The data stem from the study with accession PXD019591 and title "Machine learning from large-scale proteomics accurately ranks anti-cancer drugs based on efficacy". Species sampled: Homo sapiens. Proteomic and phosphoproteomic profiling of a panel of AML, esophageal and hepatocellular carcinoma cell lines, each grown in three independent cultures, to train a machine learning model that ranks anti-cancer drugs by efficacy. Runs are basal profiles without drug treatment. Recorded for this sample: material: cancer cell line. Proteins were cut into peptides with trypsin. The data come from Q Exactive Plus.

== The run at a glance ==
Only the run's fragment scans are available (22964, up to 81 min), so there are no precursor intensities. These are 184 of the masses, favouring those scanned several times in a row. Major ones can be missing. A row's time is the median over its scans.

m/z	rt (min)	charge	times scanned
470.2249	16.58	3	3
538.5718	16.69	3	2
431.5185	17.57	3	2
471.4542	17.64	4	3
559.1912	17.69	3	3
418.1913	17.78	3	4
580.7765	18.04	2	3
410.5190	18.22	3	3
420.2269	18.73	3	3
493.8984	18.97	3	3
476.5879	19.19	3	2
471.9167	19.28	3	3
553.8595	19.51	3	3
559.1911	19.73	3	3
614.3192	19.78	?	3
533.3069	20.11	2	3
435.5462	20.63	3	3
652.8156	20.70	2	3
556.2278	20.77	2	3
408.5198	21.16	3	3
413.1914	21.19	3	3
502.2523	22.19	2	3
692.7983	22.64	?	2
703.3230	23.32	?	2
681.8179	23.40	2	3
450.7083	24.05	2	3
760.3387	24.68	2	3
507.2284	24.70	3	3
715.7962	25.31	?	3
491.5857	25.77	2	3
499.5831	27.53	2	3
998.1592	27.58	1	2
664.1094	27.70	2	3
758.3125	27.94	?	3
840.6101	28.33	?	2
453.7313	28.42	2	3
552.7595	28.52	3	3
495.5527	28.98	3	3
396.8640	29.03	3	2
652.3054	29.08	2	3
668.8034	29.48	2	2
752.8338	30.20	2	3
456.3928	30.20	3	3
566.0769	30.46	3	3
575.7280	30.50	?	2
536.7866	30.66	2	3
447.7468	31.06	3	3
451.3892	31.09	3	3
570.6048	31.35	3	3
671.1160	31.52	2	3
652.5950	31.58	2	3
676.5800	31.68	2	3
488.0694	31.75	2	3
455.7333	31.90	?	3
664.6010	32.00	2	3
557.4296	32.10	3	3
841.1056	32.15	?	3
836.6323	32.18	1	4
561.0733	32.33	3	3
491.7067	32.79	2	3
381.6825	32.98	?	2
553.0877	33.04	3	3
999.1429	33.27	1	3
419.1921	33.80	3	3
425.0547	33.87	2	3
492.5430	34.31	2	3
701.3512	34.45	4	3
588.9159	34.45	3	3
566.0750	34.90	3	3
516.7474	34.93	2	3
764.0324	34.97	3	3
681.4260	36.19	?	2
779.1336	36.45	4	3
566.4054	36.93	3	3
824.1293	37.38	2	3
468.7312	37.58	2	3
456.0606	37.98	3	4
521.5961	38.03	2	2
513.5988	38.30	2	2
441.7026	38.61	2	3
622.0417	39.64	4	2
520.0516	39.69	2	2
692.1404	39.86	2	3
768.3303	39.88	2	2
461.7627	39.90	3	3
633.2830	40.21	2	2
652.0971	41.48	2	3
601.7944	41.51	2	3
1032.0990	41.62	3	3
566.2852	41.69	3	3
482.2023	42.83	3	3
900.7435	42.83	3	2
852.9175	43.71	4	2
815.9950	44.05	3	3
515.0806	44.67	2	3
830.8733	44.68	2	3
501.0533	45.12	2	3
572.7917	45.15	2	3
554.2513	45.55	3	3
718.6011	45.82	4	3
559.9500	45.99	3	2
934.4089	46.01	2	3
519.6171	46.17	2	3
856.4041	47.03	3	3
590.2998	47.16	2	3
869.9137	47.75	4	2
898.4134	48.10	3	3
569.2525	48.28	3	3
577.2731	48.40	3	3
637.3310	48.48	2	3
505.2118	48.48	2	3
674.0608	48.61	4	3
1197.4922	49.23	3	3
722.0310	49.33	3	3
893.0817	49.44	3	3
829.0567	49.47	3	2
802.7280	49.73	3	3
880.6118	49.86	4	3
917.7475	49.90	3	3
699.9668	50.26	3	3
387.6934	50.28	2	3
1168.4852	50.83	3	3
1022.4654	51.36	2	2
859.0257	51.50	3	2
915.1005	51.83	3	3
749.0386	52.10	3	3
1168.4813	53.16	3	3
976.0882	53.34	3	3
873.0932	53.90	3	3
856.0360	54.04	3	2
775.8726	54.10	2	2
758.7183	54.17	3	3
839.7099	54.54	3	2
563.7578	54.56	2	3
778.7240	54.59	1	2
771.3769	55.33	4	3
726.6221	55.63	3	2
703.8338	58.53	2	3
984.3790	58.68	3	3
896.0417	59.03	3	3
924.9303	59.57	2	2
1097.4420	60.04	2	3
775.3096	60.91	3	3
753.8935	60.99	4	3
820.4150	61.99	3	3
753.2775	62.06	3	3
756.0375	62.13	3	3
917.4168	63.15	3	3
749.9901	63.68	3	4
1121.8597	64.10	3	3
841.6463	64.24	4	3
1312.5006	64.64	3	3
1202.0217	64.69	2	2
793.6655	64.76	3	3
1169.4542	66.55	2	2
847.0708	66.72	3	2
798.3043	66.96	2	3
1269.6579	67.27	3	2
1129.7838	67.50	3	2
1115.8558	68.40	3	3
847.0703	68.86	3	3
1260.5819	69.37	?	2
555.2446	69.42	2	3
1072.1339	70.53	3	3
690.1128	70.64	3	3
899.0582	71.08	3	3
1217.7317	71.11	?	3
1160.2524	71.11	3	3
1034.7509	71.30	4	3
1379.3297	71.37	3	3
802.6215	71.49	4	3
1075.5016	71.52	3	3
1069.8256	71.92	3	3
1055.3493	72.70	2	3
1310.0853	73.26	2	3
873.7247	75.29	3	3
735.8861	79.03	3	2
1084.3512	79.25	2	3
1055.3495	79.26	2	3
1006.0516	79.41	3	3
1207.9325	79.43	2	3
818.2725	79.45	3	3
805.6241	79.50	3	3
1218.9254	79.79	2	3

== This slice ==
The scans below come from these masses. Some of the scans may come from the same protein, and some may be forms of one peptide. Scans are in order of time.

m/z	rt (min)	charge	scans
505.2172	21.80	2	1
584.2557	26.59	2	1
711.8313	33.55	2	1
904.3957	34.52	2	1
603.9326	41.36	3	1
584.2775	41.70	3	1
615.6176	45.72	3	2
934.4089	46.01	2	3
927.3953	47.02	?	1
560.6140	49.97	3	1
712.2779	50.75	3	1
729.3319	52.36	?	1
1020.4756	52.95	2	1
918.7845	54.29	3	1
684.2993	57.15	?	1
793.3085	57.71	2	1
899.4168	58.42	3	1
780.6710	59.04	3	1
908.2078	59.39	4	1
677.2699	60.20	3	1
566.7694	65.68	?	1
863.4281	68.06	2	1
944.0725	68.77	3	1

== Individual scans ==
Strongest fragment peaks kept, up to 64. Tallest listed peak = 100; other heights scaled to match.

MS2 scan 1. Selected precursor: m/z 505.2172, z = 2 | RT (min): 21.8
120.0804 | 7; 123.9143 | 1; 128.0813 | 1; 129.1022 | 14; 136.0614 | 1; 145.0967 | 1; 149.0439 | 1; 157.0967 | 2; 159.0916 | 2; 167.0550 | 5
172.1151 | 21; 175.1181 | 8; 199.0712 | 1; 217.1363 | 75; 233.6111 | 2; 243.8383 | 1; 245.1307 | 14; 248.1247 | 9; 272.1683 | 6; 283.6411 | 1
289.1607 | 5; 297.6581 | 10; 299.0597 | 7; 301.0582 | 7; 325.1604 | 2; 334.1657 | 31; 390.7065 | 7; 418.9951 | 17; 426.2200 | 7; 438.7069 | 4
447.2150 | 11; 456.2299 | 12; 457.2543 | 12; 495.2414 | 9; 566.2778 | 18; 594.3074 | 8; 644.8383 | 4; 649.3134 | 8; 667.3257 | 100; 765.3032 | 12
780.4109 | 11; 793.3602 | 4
Peptide: MITAS(ph)HNR, probability 99%
Protein: Glucose 1,6-bisphosphate synthase (PGM2L1, Q6PCE3)
Peak annotations: y_1 = 175.1181, y_2 = 289.1607, y_3 = 426.2200, y_6 = 765.3032, b_2 = 245.1307, y_4-H3PO4 = 495.2414, y_4-H3PO4²⁺ = 248.1247, y_5-H3PO4 = 566.2778, y_5-H3PO4²⁺ = 283.6411, y_6-H3PO4 = 667.3257, y_6-H3PO4²⁺ = 334.1657, y_7-H3PO4 = 780.4109, y_7-H3PO4²⁺ = 390.7065, a_2 = 217.1363, p-H3PO4²⁺ = 456.2299

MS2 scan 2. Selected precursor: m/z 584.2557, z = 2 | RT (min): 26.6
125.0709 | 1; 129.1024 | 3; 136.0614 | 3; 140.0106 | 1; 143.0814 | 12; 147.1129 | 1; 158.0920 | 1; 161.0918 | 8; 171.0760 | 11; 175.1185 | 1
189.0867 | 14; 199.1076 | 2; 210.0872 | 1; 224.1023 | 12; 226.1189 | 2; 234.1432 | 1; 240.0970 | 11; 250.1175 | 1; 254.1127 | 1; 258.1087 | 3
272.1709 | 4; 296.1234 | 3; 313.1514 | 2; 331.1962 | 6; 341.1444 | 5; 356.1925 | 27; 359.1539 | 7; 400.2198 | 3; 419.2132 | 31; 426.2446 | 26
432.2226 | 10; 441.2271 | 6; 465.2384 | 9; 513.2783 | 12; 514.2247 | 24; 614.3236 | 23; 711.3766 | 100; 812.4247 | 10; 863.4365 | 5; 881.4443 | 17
Peptide: STS(ph)TPTSPGPR, probability 95%
Protein: Ataxin-2-like protein (ATXN2L, Q8WWM7)
Peak annotations: y_1 = 175.1185, y_2 = 272.1709, y_4 = 426.2446, y_5 = 513.2783, y_6 = 614.3236, y_7 = 711.3766, y_7²⁺ = 356.1925, y_8 = 812.4247, b_2 = 189.0867, y_1-NH3 = 158.0920, y_9-H3PO4 = 881.4443, y_9-H3PO4²⁺ = 441.2271, b_2-H2O = 171.0760, b_3-H3PO4 = 258.1087, b_4-H3PO4 = 359.1539, a_2 = 161.0918, internal TP = 199.1076

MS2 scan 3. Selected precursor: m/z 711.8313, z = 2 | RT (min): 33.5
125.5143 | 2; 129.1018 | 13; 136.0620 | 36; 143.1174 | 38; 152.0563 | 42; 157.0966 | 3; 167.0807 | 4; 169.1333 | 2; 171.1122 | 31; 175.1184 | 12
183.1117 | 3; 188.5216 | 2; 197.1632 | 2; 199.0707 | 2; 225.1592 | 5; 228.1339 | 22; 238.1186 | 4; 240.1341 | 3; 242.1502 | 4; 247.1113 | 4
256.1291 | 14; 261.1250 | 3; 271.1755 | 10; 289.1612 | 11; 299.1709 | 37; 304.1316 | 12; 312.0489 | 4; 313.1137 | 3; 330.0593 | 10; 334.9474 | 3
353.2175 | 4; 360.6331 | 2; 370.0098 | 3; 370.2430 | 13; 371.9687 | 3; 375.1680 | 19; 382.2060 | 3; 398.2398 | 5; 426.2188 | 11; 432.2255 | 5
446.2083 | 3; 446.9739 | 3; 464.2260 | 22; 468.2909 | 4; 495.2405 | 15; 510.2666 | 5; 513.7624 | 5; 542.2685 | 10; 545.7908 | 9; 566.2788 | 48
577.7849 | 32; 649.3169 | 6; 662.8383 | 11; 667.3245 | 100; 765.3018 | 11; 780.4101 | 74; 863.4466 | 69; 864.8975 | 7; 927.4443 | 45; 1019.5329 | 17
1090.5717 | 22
Relative to scan 1, the neutral mass is about 413.23 Da heavier. The peaks in common include that scan's y_1, y_2, y_3 and y_6.
Peptide: AVAGVM(ox)ITAS(ph)HNR, probability 99%
Protein: Glucose 1,6-bisphosphate synthase (PGM2L1, Q6PCE3)
Peak annotations: y_1 = 175.1184, y_2 = 289.1612, y_3 = 426.2188, y_6 = 765.3018, b_2 = 171.1122, b_3 = 242.1502, b_4 = 299.1709, b_5 = 398.2398, y_4-H3PO4 = 495.2405, y_5-H3PO4 = 566.2788, y_6-H3PO4 = 667.3245, y_7-H3PO4 = 780.4101, y_8-H3PO4 = 927.4443, y_8-H3PO4²⁺ = 464.2260, y_9-H3PO4²⁺ = 513.7624, y_10-H3PO4²⁺ = 542.2685, y_11-H3PO4²⁺ = 577.7849, a_2 = 143.1174, a_4 = 271.1755, a_5 = 370.2430, p-H3PO4²⁺ = 662.8383, internal GV-CO = 129.1018, internal GV = 157.0966, internal VAG = 228.1339, internal VM(ox) = 247.1113, internal M(ox)I = 261.1250, internal GVM(ox) = 304.1316, internal AGVM(ox) = 375.1680

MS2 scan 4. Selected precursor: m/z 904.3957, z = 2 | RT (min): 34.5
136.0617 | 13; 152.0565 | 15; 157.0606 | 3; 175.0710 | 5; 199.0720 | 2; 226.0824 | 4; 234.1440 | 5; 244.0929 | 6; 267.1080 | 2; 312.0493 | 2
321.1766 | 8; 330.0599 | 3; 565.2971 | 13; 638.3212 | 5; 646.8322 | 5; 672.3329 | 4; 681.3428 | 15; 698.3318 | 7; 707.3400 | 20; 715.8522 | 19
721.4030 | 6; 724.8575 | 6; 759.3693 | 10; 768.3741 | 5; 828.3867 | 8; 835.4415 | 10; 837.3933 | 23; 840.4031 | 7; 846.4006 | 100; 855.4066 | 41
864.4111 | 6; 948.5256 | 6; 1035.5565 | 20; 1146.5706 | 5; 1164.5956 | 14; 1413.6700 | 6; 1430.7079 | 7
Peptide: SSSSS(ph)QESLNRPFSSK, probability 90%; SSSS(ph)SQESLNRPFSSK, probability 5%
The peaks do not settle the modification site.
Protein: CLIP-associating protein 2 (CLASP2, O75122)
Peak annotations (best match): y_2 = 234.1440, y_3 = 321.1766, y_5 = 565.2971, y_6 = 721.4030, y_7 = 835.4415, y_8 = 948.5256, y_9 = 1035.5565, y_10 = 1164.5956, y_11²⁺ = 646.8322, b_2 = 175.0710, y_11-NH3²⁺ = 638.3212, y_12-H3PO4²⁺ = 681.3428, y_13-H3PO4²⁺ = 724.8575, y_14-H3PO4²⁺ = 768.3741, b_2-H2O = 157.0606, b_3-H2O = 244.0929, p-H3PO4²⁺ = 855.4066

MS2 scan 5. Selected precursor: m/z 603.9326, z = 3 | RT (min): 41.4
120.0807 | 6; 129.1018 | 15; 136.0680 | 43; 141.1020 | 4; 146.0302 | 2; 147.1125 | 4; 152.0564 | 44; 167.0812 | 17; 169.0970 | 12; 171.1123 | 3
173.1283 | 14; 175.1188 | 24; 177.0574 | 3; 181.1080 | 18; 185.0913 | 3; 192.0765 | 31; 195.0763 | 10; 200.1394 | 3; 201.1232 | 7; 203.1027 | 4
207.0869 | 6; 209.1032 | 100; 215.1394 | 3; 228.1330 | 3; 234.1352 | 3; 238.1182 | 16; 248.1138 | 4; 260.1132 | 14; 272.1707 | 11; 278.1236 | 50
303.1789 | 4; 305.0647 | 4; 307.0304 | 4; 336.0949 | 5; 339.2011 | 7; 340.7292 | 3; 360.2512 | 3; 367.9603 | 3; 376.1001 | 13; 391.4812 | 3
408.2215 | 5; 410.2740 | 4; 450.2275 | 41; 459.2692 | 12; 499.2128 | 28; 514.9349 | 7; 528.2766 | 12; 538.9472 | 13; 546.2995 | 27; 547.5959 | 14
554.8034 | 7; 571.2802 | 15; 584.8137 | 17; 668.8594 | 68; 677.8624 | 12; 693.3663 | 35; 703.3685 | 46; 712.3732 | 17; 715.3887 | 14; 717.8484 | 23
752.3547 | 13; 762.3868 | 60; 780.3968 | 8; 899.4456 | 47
Peptide: AHS(ph)PALGVHS(ph)FSGVQR, probability 99%
Protein: Anaphase-promoting complex subunit 1 (ANAPC1, Q9H1A4)
Peak annotations: y_1 = 175.1188, y_2 = 303.1789, y_4 = 459.2692, y_5 = 546.2995, y_6 = 693.3663, y_8²⁺ = 499.2128, y_13²⁺ = 717.8484, b_2 = 209.1032, b_3 = 376.1001, y_7-H3PO4 = 762.3868, y_8-H3PO4 = 899.4456, y_8-H3PO4²⁺ = 450.2275, y_10-H3PO4²⁺ = 528.2766, y_11-H3PO4²⁺ = 584.8137, y_13-H3PO4²⁺ = 668.8594, y_14-H3PO4²⁺ = 752.3547, b_3-H3PO4 = 278.1236, b_8-H3PO4 = 715.3887, a_2 = 181.1080, p-H3PO4³⁺ = 571.2802, internal PA-CO = 141.1020, internal PA = 169.0970, internal LG = 171.1123, internal VQ-CO = 200.1394, internal VQ = 228.1330, internal HS(ph) = 305.0647, internal S(ph)PA = 336.0949, internal PALG = 339.2011, immonium F = 120.0807

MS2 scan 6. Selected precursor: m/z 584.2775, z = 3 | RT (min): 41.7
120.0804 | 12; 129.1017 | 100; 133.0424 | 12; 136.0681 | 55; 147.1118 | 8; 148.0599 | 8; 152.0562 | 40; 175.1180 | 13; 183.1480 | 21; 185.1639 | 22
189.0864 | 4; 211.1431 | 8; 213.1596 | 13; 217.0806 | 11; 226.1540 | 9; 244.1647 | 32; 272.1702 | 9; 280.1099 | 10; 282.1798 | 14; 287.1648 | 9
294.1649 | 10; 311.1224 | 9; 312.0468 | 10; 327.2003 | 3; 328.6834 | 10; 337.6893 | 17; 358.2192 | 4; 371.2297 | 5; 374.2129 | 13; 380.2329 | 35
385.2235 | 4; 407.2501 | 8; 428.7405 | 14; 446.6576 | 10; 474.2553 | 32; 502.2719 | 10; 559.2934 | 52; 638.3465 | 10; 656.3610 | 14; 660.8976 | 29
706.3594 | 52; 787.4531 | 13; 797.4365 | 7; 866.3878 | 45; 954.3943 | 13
Peptide: HRIPS(ph)TIC(cam)FGQGAAR, probability 90%; HRIPST(ph)IC(cam)FGQGAAR, probability 10%
The peaks do not settle the modification site.
Protein: Zinc finger protein 511 (ZNF511, Q8NB15)
Peak annotations (best match): y_1 = 175.1180, y_4 = 374.2129, y_5 = 502.2719, y_6 = 559.2934, y_7 = 706.3594, y_8 = 866.3878, b_2 = 294.1649, b_3 = 407.2501, b_5-H3PO4²⁺ = 287.1648, b_6-H3PO4²⁺ = 337.6893, b_7-H3PO4 = 787.4531, immonium F = 120.0804, immonium C(cam) = 133.0424

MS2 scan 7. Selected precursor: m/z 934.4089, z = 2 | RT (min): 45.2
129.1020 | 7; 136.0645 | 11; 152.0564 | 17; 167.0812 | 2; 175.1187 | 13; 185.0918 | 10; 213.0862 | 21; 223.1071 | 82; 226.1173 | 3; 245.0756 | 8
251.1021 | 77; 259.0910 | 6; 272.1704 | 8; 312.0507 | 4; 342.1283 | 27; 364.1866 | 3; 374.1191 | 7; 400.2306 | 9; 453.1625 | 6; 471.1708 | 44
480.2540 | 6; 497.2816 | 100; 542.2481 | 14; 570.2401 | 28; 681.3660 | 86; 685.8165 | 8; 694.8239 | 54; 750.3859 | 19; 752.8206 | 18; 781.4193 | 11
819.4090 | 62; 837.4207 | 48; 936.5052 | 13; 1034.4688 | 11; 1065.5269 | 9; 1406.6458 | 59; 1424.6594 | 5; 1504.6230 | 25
Peptide: SYIPDEEVSS(ph)PSPPQR, probability 95%
Protein: Insulin-like growth factor 2 mRNA-binding protein 2 (IGF2BP2, Q9Y6M1)
Peak annotations: y_1 = 175.1187, y_3 = 400.2306, y_4 = 497.2816, y_6 = 681.3660, y_9 = 1034.4688, y_13 = 1504.6230, y_13²⁺ = 752.8206, b_2 = 251.1021, b_3 = 364.1866, y_4-NH3 = 480.2540, y_7-H3PO4 = 750.3859, y_8-H3PO4 = 837.4207, y_10-H3PO4 = 1065.5269, y_13-H3PO4 = 1406.6458, a_2 = 223.1071, internal PS-H2O = 167.0812, internal PS = 185.0918, internal PD = 213.0862, internal PQ = 226.1173, internal DE = 245.0756, internal EE = 259.0910, internal PDE = 342.1283, internal DEE = 374.1191, internal PDEE = 471.1708, internal PDEEV = 570.2401

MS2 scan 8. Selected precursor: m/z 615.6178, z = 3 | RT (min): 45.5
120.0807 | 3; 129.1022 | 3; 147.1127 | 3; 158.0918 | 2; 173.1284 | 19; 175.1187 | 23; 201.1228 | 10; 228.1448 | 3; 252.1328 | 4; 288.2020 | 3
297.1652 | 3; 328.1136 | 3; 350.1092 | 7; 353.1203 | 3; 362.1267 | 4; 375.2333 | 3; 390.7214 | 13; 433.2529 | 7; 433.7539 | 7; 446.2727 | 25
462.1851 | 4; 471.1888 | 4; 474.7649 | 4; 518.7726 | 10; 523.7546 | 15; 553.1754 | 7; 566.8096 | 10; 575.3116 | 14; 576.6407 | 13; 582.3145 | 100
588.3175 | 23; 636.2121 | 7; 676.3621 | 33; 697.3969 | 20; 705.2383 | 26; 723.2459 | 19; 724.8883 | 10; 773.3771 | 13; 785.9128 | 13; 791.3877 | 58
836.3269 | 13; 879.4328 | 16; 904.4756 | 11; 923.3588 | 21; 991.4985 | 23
Peptide: RGS(ph)GDTSISIDTEASIR, probability 99%
Protein: Leucine-rich repeat flightless-interacting protein 1 (LRRFIP1, Q32MZ4)
Peak annotations: y_1 = 175.1187, y_2 = 288.2020, y_3 = 375.2333, y_4 = 446.2727, y_5 = 575.3116, y_6 = 676.3621, y_7 = 791.3877, y_8 = 904.4756, y_9 = 991.4985, b_5 = 553.1754, b_9²⁺ = 471.1888, y_1-NH3 = 158.0918, y_7-H2O = 773.3771, b_6-H2O = 636.2121, b_7-H2O = 723.2459, b_7-H2O²⁺ = 362.1267, b_8-H2O = 836.3269, b_9-H2O = 923.3588, b_9-H2O²⁺ = 462.1851, internal SI-CO = 173.1284, internal SI = 201.1228

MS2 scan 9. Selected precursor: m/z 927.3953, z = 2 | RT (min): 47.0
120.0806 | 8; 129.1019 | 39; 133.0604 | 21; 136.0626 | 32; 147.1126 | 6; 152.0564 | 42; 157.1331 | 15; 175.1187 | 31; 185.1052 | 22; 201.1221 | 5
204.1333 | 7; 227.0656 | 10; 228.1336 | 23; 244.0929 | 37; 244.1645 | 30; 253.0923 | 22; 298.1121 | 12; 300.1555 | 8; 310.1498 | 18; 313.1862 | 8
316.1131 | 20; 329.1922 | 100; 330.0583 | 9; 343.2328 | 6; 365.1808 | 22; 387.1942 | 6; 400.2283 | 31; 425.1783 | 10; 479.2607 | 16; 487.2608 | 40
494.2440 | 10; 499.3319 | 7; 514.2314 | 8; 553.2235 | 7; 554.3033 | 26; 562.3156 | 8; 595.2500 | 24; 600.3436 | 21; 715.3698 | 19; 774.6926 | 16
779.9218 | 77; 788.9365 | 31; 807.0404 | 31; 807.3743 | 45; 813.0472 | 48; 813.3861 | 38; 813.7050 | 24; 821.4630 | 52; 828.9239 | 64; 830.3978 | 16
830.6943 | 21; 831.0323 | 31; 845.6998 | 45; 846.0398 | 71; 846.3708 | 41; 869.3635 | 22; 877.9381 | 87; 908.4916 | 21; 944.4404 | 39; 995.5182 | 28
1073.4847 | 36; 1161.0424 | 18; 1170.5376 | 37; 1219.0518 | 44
Peptide: ALDSNS(ph)LENDDLSAPGR, probability 75%; ALDS(ph)NSLENDDLSAPGR, probability 25%
The peaks do not settle the modification site.
Protein: Leucine-rich repeat flightless-interacting protein 1 (LRRFIP1, Q32MZ4)
Peak annotations (best match): y_1 = 175.1187, y_3 = 329.1922, y_4 = 400.2283, y_5 = 487.2608, y_6 = 600.3436, y_7 = 715.3698, y_8 = 830.3978, y_9 = 944.4404, y_10 = 1073.4847, b_3 = 300.1555, a_2 = 157.1331

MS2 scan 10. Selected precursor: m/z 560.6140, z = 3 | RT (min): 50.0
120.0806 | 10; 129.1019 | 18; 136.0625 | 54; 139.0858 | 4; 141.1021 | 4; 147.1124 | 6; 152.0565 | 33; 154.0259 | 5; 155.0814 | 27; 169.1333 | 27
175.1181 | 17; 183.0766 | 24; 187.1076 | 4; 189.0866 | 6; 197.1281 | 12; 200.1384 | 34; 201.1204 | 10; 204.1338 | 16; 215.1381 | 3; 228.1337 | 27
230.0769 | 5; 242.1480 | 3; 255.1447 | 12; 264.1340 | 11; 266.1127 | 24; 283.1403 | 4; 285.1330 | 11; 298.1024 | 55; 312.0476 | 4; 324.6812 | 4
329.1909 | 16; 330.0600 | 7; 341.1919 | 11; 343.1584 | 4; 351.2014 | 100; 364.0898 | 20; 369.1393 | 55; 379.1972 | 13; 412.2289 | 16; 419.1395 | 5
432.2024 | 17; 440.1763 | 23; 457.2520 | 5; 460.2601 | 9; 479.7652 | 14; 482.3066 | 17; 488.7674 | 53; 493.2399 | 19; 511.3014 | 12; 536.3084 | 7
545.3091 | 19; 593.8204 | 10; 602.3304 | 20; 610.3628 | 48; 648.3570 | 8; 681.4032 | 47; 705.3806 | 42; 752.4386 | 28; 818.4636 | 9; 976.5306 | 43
Peptide: (pyro)-QAT(ph)INIGTIGHVAHGK, probability 99%
Protein: Eukaryotic translation initiation factor 2 subunit 3B (EIF2S3B, Q2VIR3) (or a close relative)
Peak annotations: y_1 = 147.1124, y_2 = 204.1338, y_3 = 341.1919, y_4 = 412.2289, y_5 = 511.3014, y_6 = 648.3570, y_6²⁺ = 324.6812, y_7 = 705.3806, y_8 = 818.4636, y_9²⁺ = 460.2601, y_10 = 976.5306, y_10²⁺ = 488.7674, y_11²⁺ = 545.3091, y_12²⁺ = 602.3304, b_2 = 183.0766, b_3 = 364.0898, y_1-H2O = 129.1019, y_2-NH3 = 187.1076, y_10-H2O²⁺ = 479.7652, y_11-H2O²⁺ = 536.3084, y_12-NH3²⁺ = 593.8204, b_3-H3PO4 = 266.1127, b_4-H3PO4 = 379.1972, b_5-H3PO4 = 493.2399, a_2 = 155.0814

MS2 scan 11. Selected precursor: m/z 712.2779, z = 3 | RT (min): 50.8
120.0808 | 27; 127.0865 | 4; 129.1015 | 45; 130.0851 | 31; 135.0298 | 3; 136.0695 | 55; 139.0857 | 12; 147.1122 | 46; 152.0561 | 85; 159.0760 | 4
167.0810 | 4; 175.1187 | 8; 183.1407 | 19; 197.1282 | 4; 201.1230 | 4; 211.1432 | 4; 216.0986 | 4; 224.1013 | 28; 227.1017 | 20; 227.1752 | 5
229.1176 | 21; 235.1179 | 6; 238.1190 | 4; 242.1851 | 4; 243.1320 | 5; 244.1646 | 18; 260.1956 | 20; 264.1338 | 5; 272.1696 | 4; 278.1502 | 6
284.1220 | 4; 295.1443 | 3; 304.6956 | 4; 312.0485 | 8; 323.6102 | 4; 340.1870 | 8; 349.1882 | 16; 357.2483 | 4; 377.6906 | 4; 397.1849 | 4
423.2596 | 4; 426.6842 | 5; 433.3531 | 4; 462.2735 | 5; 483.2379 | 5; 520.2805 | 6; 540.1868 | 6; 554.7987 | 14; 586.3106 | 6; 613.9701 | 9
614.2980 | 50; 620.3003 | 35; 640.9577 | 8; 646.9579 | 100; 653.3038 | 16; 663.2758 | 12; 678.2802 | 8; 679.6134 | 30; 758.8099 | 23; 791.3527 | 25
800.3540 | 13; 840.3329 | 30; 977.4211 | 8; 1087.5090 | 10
Peptide: unknown

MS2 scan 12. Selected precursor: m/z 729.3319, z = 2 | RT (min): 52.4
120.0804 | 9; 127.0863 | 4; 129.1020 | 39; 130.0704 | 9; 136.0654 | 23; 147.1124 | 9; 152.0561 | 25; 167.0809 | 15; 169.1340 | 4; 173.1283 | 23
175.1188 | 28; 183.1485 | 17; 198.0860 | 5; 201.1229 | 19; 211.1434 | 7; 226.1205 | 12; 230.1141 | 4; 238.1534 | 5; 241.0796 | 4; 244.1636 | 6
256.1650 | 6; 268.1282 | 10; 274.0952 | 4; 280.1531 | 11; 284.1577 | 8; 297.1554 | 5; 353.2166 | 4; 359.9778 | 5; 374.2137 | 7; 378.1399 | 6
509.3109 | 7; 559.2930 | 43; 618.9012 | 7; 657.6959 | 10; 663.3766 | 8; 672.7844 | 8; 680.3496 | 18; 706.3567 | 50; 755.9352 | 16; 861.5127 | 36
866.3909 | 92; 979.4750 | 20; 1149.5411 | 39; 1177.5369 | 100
Relative to scan 6, this peptide measures about 293.16 Da lighter. Shared peaks include that scan's y_1, y_4, y_6, y_7 and y_8.
Peptide: IPS(ph)TIC(cam)FGQGAAR, probability 85%; IPST(ph)IC(cam)FGQGAAR, probability 15%
The peaks do not settle the modification site.
Protein: Zinc finger protein 511 (ZNF511, Q8NB15)
Peak annotations (best match): y_1 = 175.1188, y_4 = 374.2137, y_6 = 559.2930, y_6²⁺ = 280.1531, y_7 = 706.3567, y_8 = 866.3909, y_9 = 979.4750, y_12²⁺ = 672.7844, b_2 = 211.1434, b_3 = 378.1399, y_11-H3PO4 = 1149.5411, a_2 = 183.1485, p-H3PO4²⁺ = 680.3496, immonium F = 120.0804

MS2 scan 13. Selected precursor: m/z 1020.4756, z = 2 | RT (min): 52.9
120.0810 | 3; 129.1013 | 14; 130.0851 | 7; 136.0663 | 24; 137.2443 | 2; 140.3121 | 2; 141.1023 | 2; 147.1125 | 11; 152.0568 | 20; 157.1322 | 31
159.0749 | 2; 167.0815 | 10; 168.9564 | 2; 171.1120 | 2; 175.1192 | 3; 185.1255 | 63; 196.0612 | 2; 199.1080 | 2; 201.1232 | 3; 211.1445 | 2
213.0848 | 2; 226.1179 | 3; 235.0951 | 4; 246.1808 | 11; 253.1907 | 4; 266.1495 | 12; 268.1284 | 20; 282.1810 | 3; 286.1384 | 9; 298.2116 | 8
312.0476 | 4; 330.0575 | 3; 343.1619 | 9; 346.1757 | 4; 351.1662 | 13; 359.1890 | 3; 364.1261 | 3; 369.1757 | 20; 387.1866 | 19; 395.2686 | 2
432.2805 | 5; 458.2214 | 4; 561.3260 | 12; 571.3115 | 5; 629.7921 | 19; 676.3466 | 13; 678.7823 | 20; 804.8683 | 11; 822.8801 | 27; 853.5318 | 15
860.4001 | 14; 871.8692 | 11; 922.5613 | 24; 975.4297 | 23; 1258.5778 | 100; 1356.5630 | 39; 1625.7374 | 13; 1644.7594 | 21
Peptide: AIIPSTTPSVDS(ph)DDESVVK, probability 95%
Protein: Rab11 family-interacting protein 1 (RAB11FIP1, Q6WKZ4)
Peak annotations: y_1 = 147.1125, y_2 = 246.1808, y_4 = 432.2805, y_5 = 561.3260, y_6 = 676.3466, y_12 = 1356.5630, y_12²⁺ = 678.7823, y_16²⁺ = 871.8692, b_2 = 185.1255, b_3 = 298.2116, b_4 = 395.2686, y_1-H2O = 129.1013, y_1-NH3 = 130.0851, y_8-H3PO4 = 860.4001, y_9-H3PO4 = 975.4297, y_12-H3PO4 = 1258.5778, y_12-H3PO4²⁺ = 629.7921, y_16-H3PO4 = 1644.7594, y_16-H3PO4²⁺ = 822.8801, a_2 = 157.1322, internal TP-CO = 171.1120, internal TP = 199.1080, internal IP = 211.1445, internal PST-H2O = 268.1284, internal PST = 286.1384, internal PSTT = 387.1866

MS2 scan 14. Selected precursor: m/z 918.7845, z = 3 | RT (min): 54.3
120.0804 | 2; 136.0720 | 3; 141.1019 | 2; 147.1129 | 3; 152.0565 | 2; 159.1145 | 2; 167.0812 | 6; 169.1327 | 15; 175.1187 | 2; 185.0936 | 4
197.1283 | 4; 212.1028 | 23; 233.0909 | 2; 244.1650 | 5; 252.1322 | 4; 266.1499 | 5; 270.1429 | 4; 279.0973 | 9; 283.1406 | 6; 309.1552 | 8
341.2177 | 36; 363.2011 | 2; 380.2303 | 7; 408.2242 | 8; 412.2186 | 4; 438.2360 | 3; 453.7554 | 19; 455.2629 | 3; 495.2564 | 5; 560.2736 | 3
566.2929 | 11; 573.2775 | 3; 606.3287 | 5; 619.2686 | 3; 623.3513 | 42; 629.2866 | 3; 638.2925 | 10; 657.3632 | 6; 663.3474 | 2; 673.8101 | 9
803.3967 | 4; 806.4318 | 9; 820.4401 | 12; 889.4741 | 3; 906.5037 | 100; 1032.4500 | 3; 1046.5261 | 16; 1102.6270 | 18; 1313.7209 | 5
Peptide: YDIPATAATATS(ph)PTPNPVPSVPANPPK, probability 65%; YDIPATAATAT(ph)SPTPNPVPSVPANPPK, probability 10%; YDIPATAATATSPT(ph)PNPVPSVPANPPK, probability 5%; YDIPATAAT(ph)ATSPTPNPVPSVPANPPK, probability 5%
The peaks do not settle the modification site.
Protein: Host cell factor 1 (HCFC1, P51610)
Peak annotations (best match): y_1 = 147.1129, y_2 = 244.1650, y_3 = 341.2177, y_4 = 455.2629, y_6 = 623.3513, y_9 = 906.5037, y_9²⁺ = 453.7554, y_11 = 1102.6270, y_13 = 1313.7209, y_13²⁺ = 657.3632, b_2 = 279.0973, b_5 = 560.2736, b_8 = 803.3967, y_4-NH3 = 438.2360, y_6-NH3 = 606.3287, y_9-NH3 = 889.4741, internal PS-H2O = 167.0812, internal PV-CO = 169.1327, internal PS = 185.0936, internal PV = 197.1283, internal PN = 212.1028, internal PAT-H2O = 252.1322, internal PAT = 270.1429, internal PAN = 283.1406, internal PNP = 309.1552, internal PNPV = 408.2242, internal PATAA = 412.2186, internal PSVPAN = 566.2929

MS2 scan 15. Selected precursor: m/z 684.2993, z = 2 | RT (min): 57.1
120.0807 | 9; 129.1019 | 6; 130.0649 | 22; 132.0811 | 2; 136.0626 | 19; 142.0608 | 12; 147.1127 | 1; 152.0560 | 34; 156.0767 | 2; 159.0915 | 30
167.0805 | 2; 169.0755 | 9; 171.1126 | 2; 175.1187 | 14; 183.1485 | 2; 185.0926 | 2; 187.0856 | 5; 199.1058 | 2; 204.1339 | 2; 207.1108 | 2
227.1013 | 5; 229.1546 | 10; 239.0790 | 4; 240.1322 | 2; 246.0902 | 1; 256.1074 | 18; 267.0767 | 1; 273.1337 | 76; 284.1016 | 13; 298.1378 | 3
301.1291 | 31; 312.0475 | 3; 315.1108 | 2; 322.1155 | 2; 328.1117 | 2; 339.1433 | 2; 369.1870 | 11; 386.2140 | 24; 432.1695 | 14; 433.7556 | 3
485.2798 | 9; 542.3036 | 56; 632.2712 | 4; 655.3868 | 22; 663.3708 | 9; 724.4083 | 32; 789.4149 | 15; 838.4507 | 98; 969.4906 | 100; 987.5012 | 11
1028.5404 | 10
Peptide: NWMNS(ph)LGVNPR, probability 99%
Protein: Plastin-2 (LCP1, P13796)
Peak annotations: y_1 = 175.1187, y_3 = 386.2140, y_4 = 485.2798, y_5 = 542.3036, y_6 = 655.3868, b_2 = 301.1291, b_3 = 432.1695, y_3-NH3 = 369.1870, y_7-H3PO4 = 724.4083, y_8-H3PO4 = 838.4507, y_9-H3PO4 = 969.4906, b_2-NH3 = 284.1016, a_2 = 273.1337, internal LG = 171.1126, internal MN = 246.0902, immonium W = 159.0915

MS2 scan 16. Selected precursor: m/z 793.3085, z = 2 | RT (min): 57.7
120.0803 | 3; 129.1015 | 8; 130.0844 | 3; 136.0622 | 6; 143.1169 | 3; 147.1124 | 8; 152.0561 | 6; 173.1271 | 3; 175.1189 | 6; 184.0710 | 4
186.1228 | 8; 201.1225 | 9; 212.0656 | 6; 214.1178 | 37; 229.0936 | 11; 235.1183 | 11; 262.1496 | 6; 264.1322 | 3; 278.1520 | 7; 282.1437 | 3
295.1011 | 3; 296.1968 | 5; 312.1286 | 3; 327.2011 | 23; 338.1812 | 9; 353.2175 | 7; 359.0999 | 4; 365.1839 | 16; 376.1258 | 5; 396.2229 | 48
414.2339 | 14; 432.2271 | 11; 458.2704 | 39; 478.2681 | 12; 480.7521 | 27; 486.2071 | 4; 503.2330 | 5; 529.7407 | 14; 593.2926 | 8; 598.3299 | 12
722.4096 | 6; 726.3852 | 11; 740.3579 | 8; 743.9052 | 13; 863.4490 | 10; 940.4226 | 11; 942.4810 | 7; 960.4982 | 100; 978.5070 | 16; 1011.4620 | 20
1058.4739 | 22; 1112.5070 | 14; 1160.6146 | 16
Peptide: NNM(ox)TAS(ph)MFDLSMK, probability 98%
Protein: Rab11 family-interacting protein 1 (RAB11FIP1, Q6WKZ4) (or a close relative)
Peak annotations: y_1 = 147.1124, y_2 = 278.1520, y_3 = 365.1839, y_4 = 478.2681, y_5 = 593.2926, y_6 = 740.3579, b_2 = 229.0936, b_3 = 376.1258, y_1-H2O = 129.1015, y_1-NH3 = 130.0844, y_8-H3PO4 = 940.4226, y_9-H3PO4 = 1011.4620, y_10-H3PO4 = 1112.5070, b_2-NH3 = 212.0656, b_3-CH4SO = 312.1286, b_3-NH3 = 359.0999, immonium F = 120.0803

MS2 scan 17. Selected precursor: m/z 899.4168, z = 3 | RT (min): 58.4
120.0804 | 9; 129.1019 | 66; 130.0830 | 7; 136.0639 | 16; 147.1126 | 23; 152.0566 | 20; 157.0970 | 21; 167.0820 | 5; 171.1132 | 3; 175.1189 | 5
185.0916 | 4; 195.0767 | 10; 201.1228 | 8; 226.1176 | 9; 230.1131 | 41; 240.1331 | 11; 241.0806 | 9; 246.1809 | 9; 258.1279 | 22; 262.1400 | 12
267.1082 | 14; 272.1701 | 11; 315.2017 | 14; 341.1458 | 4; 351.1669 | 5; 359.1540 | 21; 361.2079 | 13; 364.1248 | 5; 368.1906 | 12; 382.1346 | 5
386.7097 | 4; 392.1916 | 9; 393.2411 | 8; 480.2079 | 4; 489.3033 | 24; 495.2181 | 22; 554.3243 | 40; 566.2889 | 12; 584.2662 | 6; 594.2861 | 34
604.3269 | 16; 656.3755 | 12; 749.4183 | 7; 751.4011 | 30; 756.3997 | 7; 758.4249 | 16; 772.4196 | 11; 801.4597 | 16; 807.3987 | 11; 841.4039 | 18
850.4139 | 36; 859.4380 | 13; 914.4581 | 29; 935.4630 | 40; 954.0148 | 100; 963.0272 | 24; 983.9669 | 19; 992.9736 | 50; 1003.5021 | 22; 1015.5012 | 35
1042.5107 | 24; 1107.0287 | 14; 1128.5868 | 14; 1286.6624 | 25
Peptide: GVTQEVDGLS(ph)QTDGTLTYFDKVDK, probability 55%; GVTQEVDGLSQT(ph)DGTLTYFDKVDK, probability 40%
The peaks do not settle the modification site.
Protein: Phospholipid-transporting ATPase IG (ATP11C, Q8NB49)
Peak annotations (best match): y_1 = 147.1126, y_2 = 262.1400, y_3 = 361.2079, y_4 = 489.3033, y_5 = 604.3269, y_6 = 751.4011, y_7 = 914.4581, y_8 = 1015.5012, y_9 = 1128.5868, y_11 = 1286.6624, b_2 = 157.0970, y_15-H3PO4²⁺ = 850.4139, y_17-H3PO4²⁺ = 935.4630, y_18-H3PO4²⁺ = 992.9736, y_19-H3PO4²⁺ = 1042.5107, y_20-H3PO4²⁺ = 1107.0287, b_3-H2O = 240.1331, b_4-H2O = 368.1906, a_2 = 129.1019, internal GL = 171.1132, internal VT = 201.1228, internal TQ = 230.1131, internal TQE-H2O = 341.1458, internal TQE = 359.1540, immonium F = 120.0804

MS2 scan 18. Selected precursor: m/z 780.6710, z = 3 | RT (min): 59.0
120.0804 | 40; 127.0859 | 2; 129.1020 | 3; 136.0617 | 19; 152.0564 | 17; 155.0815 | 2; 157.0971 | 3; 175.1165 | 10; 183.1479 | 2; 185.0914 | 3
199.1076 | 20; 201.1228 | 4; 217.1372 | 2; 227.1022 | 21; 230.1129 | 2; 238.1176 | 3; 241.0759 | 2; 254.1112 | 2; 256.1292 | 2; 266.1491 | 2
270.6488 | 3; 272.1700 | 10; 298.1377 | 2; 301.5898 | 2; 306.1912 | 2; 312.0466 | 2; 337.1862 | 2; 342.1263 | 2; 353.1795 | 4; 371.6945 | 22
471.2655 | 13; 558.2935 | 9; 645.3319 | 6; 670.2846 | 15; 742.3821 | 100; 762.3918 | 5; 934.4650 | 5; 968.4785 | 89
Peptide: SAMDS(ph)PVPASMFAPEPSSPGAAR, probability 65%; S(ph)AMDSPVPASMFAPEPSSPGAAR, probability 20%; SAMDSPVPAS(ph)MFAPEPSSPGAAR, probability 5%
The peaks do not settle the modification site.
Protein: GTP-binding protein 1 (GTPBP1, O00178)
Peak annotations (best match): y_1 = 175.1165, y_5 = 471.2655, y_6 = 558.2935, y_7 = 645.3319, y_8 = 742.3821, y_8²⁺ = 371.6945, y_10 = 968.4785, y_6-H2O²⁺ = 270.6488, b_7-H3PO4 = 670.2846, internal PG-CO = 127.0859, internal PG = 155.0815, internal PS-CO = 157.0971, internal PS = 185.0914, internal PE-CO = 199.1076, internal PE = 227.1022, internal PAS-H2O = 238.1176, internal PAS = 256.1292, internal APE = 298.1377, immonium F = 120.0804

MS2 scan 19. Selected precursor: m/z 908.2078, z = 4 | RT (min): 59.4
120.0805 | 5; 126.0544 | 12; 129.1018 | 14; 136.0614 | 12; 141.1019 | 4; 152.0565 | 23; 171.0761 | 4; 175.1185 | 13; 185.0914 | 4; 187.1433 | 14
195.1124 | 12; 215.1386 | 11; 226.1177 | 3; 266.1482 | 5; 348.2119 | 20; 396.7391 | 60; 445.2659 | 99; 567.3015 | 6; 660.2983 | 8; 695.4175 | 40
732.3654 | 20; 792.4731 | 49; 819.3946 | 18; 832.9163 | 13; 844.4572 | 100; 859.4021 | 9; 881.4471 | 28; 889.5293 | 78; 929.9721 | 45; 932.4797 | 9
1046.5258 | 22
Peptide: LTS(ph)GKLSGINEIPRPFS(ph)PPVTSNTSPPPAAPLAR, probability 10%; LTSGKLS(ph)GINEIPRPFS(ph)PPVTSNTSPPPAAPLAR, probability 10%; LTSGKLSGINEIPRPFS(ph)PPVTSNTS(ph)PPPAAPLAR, probability 5%; LTS(ph)GKLSGINEIPRPFSPPVTSNTS(ph)PPPAAPLAR, probability 5%; another sequence or form, probability 70%
The peaks do not settle the modification site.
Protein: F-BAR domain only protein 2 (FCHO2, Q0JRZ9), if the peptide is right
Peak annotations (best match): y_1 = 175.1185, y_7 = 695.4175, y_7²⁺ = 348.2119, y_8 = 792.4731, y_8²⁺ = 396.7391, y_9 = 889.5293, y_9²⁺ = 445.2659, b_2 = 215.1386, a_2 = 187.1433, internal SP = 185.0914, internal PP = 195.1124, internal PPA = 266.1482, immonium F = 120.0805

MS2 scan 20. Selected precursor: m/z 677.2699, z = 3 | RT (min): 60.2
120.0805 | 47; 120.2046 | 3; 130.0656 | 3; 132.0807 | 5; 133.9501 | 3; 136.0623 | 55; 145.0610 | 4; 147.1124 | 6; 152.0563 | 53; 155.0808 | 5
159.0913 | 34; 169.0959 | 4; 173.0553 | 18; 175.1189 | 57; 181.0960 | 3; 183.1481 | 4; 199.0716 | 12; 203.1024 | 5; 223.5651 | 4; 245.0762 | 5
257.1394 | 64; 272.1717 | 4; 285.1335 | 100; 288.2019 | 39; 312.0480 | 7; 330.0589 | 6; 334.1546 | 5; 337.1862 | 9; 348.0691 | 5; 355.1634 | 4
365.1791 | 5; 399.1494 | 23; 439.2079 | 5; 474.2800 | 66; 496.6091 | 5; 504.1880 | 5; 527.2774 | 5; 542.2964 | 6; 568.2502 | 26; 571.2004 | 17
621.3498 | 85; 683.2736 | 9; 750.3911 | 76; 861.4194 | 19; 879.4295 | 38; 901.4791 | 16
Peptide: HFPGEDGDT(ph)DEEFWIR, probability 99%
Protein: Chromatin remodeling regulator CECR2 (CECR2, Q9BXF3)
Peak annotations: y_1 = 175.1189, y_2 = 288.2019, y_3 = 474.2800, y_4 = 621.3498, y_5 = 750.3911, y_6 = 879.4295, b_2 = 285.1335, b_4 = 439.2079, b_5 = 568.2502, b_6 = 683.2736, y_6-H2O = 861.4194, a_2 = 257.1394, internal DG-CO = 145.0610, internal PG = 155.0808, internal DG = 173.0553, internal ED = 245.0762, internal FW = 334.1546, internal PGED = 399.1494, internal PGEDGD = 571.2004, immonium F = 120.0805, immonium W = 159.0913

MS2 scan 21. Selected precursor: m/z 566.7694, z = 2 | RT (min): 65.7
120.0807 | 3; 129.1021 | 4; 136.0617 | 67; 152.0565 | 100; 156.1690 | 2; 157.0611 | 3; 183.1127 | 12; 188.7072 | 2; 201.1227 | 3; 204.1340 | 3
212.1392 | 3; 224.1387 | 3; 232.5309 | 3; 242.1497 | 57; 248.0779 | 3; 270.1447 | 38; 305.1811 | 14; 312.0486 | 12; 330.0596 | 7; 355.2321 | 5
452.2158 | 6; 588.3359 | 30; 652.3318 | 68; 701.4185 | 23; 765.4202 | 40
Peptide: SS(ph)LLSLM(ox)TGK, probability 65%; S(ph)SLLSLM(ox)TGK, probability 30%
The peaks do not settle the modification site.
Protein: Rab11 family-interacting protein 1 (RAB11FIP1, Q6WKZ4)
Peak annotations (best match): y_2 = 204.1340, y_3 = 305.1811, y_4 = 452.2158, y_6 = 652.3318, y_7 = 765.4202, y_1-H2O = 129.1021, y_6-CH4SO = 588.3359, y_7-CH4SO = 701.4185, b_2-H3PO4 = 157.0611, b_3-H3PO4 = 270.1447

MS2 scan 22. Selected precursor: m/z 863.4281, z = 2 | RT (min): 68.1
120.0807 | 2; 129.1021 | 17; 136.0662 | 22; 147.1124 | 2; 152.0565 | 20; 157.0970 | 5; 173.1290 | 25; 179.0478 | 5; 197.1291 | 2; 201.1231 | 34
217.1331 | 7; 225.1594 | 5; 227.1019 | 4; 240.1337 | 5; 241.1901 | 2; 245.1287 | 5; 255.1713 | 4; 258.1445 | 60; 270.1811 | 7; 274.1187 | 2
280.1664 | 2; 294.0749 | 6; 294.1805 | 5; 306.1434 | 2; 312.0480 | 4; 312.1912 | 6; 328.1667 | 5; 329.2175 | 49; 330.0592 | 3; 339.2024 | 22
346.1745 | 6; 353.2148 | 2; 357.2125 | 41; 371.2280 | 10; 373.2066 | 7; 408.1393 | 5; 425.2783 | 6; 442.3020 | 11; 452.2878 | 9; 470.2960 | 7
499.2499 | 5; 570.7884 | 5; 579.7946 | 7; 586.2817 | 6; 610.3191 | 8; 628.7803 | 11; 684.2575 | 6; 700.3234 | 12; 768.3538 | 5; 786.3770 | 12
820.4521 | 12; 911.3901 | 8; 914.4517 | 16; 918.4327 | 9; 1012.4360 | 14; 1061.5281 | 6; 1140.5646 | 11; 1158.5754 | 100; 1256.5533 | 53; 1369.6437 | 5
Peptide: SLGVLPFTLNSGS(ph)PEK, probability 95%; SLGVLPFTLNS(ph)GSPEK, probability 5%
The peaks do not settle the modification site.
Protein: Condensin-2 complex subunit D3 (NCAPD3, P42695)
Peak annotations (best match): y_1 = 147.1124, y_3 = 373.2066, y_6 = 684.2575, y_8 = 911.3901, y_9 = 1012.4360, y_11 = 1256.5533, y_11²⁺ = 628.7803, y_12 = 1369.6437, b_2 = 201.1231, b_3 = 258.1445, b_4 = 357.2125, b_5 = 470.2960, y_1-H2O = 129.1021, y_5-H3PO4 = 499.2499, y_6-H3PO4 = 586.2817, y_7-H3PO4 = 700.3234, y_9-H3PO4 = 914.4517, y_10-H3PO4 = 1061.5281, y_11-H3PO4 = 1158.5754, y_11-H3PO4²⁺ = 579.7946, b_3-H2O = 240.1337, b_4-H2O = 339.2024, b_5-H2O = 452.2878, a_2 = 173.1290, a_4 = 329.2175, a_5 = 442.3020, internal GV = 157.0970, internal PF-CO = 217.1331, internal PE = 227.1019, internal PF = 245.1287, internal LGV = 270.1811, internal PFT-H2O = 328.1667, internal PFT = 346.1745, immonium F = 120.0807

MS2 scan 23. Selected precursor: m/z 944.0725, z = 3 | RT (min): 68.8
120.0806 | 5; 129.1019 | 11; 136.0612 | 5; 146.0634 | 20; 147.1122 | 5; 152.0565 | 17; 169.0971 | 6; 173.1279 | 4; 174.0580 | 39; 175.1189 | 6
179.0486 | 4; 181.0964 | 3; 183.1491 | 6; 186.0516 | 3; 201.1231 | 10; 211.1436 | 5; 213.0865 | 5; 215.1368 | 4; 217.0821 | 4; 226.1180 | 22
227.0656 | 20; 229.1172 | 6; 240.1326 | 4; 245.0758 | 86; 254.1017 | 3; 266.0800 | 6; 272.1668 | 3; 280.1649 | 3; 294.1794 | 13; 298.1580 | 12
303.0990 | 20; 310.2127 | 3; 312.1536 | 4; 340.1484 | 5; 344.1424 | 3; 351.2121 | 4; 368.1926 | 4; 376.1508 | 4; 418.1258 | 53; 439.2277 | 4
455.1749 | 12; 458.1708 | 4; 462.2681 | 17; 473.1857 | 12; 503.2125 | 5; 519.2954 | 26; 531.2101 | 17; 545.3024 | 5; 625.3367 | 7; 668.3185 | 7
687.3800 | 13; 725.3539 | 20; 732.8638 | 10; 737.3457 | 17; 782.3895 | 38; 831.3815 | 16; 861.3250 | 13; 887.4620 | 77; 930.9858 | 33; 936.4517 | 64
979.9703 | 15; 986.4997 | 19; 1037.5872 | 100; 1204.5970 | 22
Peptide: (ac)-MEDLDQSPLVS(ph)SSDS(ph)PPRPQPAFK, probability 50%; (ac)-MEDLDQSPLVSSS(ph)DS(ph)PPRPQPAFK, probability 20%; (ac)-MEDLDQSPLVSS(ph)SDS(ph)PPRPQPAFK, probability 15%; (ac)-MEDLDQSPLVS(ph)SS(ph)DSPPRPQPAFK, probability 5%
The peaks do not settle the modification site.
Protein: Reticulon-4 (RTN4, Q9NQC3)
Peak annotations (best match): y_1 = 147.1122, y_2 = 294.1794, y_4 = 462.2681, y_6 = 687.3800, y_9 = 1037.5872, y_9²⁺ = 519.2954, b_1 = 174.0580, b_2 = 303.0990, b_3 = 418.1258, b_4 = 531.2101, b_7 = 861.3250, y_1-H2O = 129.1019, y_15-H3PO4²⁺ = 831.3815, y_17-H3PO4²⁺ = 936.4517, y_18-H3PO4²⁺ = 979.9703, a_1 = 146.0634, a_4 = 503.2125, internal PA = 169.0971, internal PL-CO = 183.1491, internal DL-CO = 201.1231, internal PL = 211.1436, internal ED-CO = 217.0821, internal PQ = 226.1180, internal ED-H2O = 227.0656, internal DL = 229.1172, internal ED = 245.0758, internal PLV = 310.2127, internal DLD = 344.1424, internal PPR = 351.2121, internal EDLD = 473.1857, immonium F = 120.0806

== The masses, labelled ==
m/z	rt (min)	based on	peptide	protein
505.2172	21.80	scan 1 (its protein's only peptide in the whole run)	MITAS(ph)HNR	PGM2L1 (rests on one peptide)
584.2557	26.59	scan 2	STS(ph)TPTSPGPR	ATXN2L
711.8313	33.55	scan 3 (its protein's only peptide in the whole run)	AVAGVM(ox)ITAS(ph)HNR	PGM2L1 (rests on one peptide)
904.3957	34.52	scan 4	SSSSS(ph)QESLNRPFSSK (site uncertain)	CLASP2
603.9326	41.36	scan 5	AHS(ph)PALGVHS(ph)FSGVQR	ANAPC1
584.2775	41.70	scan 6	HRIPS(ph)TIC(cam)FGQGAAR (site uncertain)	ZNF511
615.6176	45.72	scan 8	RGS(ph)GDTSISIDTEASIR	LRRFIP1
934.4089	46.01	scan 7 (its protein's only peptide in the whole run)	SYIPDEEVSS(ph)PSPPQR	IGF2BP2 (rests on one peptide)
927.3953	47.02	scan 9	ALDSNS(ph)LENDDLSAPGR (site uncertain)	LRRFIP1
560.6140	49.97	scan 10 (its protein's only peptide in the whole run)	(pyro)-QAT(ph)INIGTIGHVAHGK	EIF2S3B (or a close relative) (rests on one peptide)
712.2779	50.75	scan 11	unknown	-
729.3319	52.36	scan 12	IPS(ph)TIC(cam)FGQGAAR (site uncertain)	ZNF511
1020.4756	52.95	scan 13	AIIPSTTPSVDS(ph)DDESVVK	RAB11FIP1
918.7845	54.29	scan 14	YDIPATAATATS(ph)PTPNPVPSVPANPPK (site uncertain)	HCFC1
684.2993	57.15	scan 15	NWMNS(ph)LGVNPR	LCP1
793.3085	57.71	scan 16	NNM(ox)TAS(ph)MFDLSMK	RAB11FIP1 (or a close relative)
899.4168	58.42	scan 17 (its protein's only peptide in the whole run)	GVTQEVDGLS(ph)QTDGTLTYFDKVDK (site uncertain)	ATP11C (rests on one peptide)
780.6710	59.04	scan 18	SAMDS(ph)PVPASMFAPEPSSPGAAR (site uncertain)	GTPBP1
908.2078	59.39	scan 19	LTS(ph)GKLSGINEIPRPFS(ph)PPVTSNTSPPPAAPLAR (only a guess)	FCHO2, if the peptide is right
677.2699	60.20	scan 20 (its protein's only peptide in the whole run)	HFPGEDGDT(ph)DEEFWIR	CECR2 (rests on one peptide)
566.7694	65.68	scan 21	SS(ph)LLSLM(ox)TGK (site uncertain)	RAB11FIP1
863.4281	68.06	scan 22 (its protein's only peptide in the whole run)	SLGVLPFTLNSGS(ph)PEK (site uncertain)	NCAPD3 (rests on one peptide)
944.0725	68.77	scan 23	(ac)-MEDLDQSPLVS(ph)SSDS(ph)PPRPQPAFK (site uncertain)	RTN4

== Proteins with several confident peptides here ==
- Scans 1 and 3: 2 peptides of Glucose 1,6-bisphosphate synthase (PGM2L1, Q6PCE3). These scans cover residues 166-178 of its 622 residues.
- Scans 6 and 12: 2 peptides of Zinc finger protein 511 (ZNF511, Q8NB15). These scans cover residues 226-240 of its 252 residues.
- Scans 8 and 9: 2 peptides of Leucine-rich repeat flightless-interacting protein 1 (LRRFIP1, Q32MZ4). These scans cover residues 118-134 and 763-779 of its 808 residues.
- Scans 13, 16 and 21: 3 peptides of Rab11 family-interacting protein 1 (RAB11FIP1, Q6WKZ4). These scans cover residues 151-163, 191-209 and 434-443 of its 1283 residues. 1 of the peptides could also come from a close relative.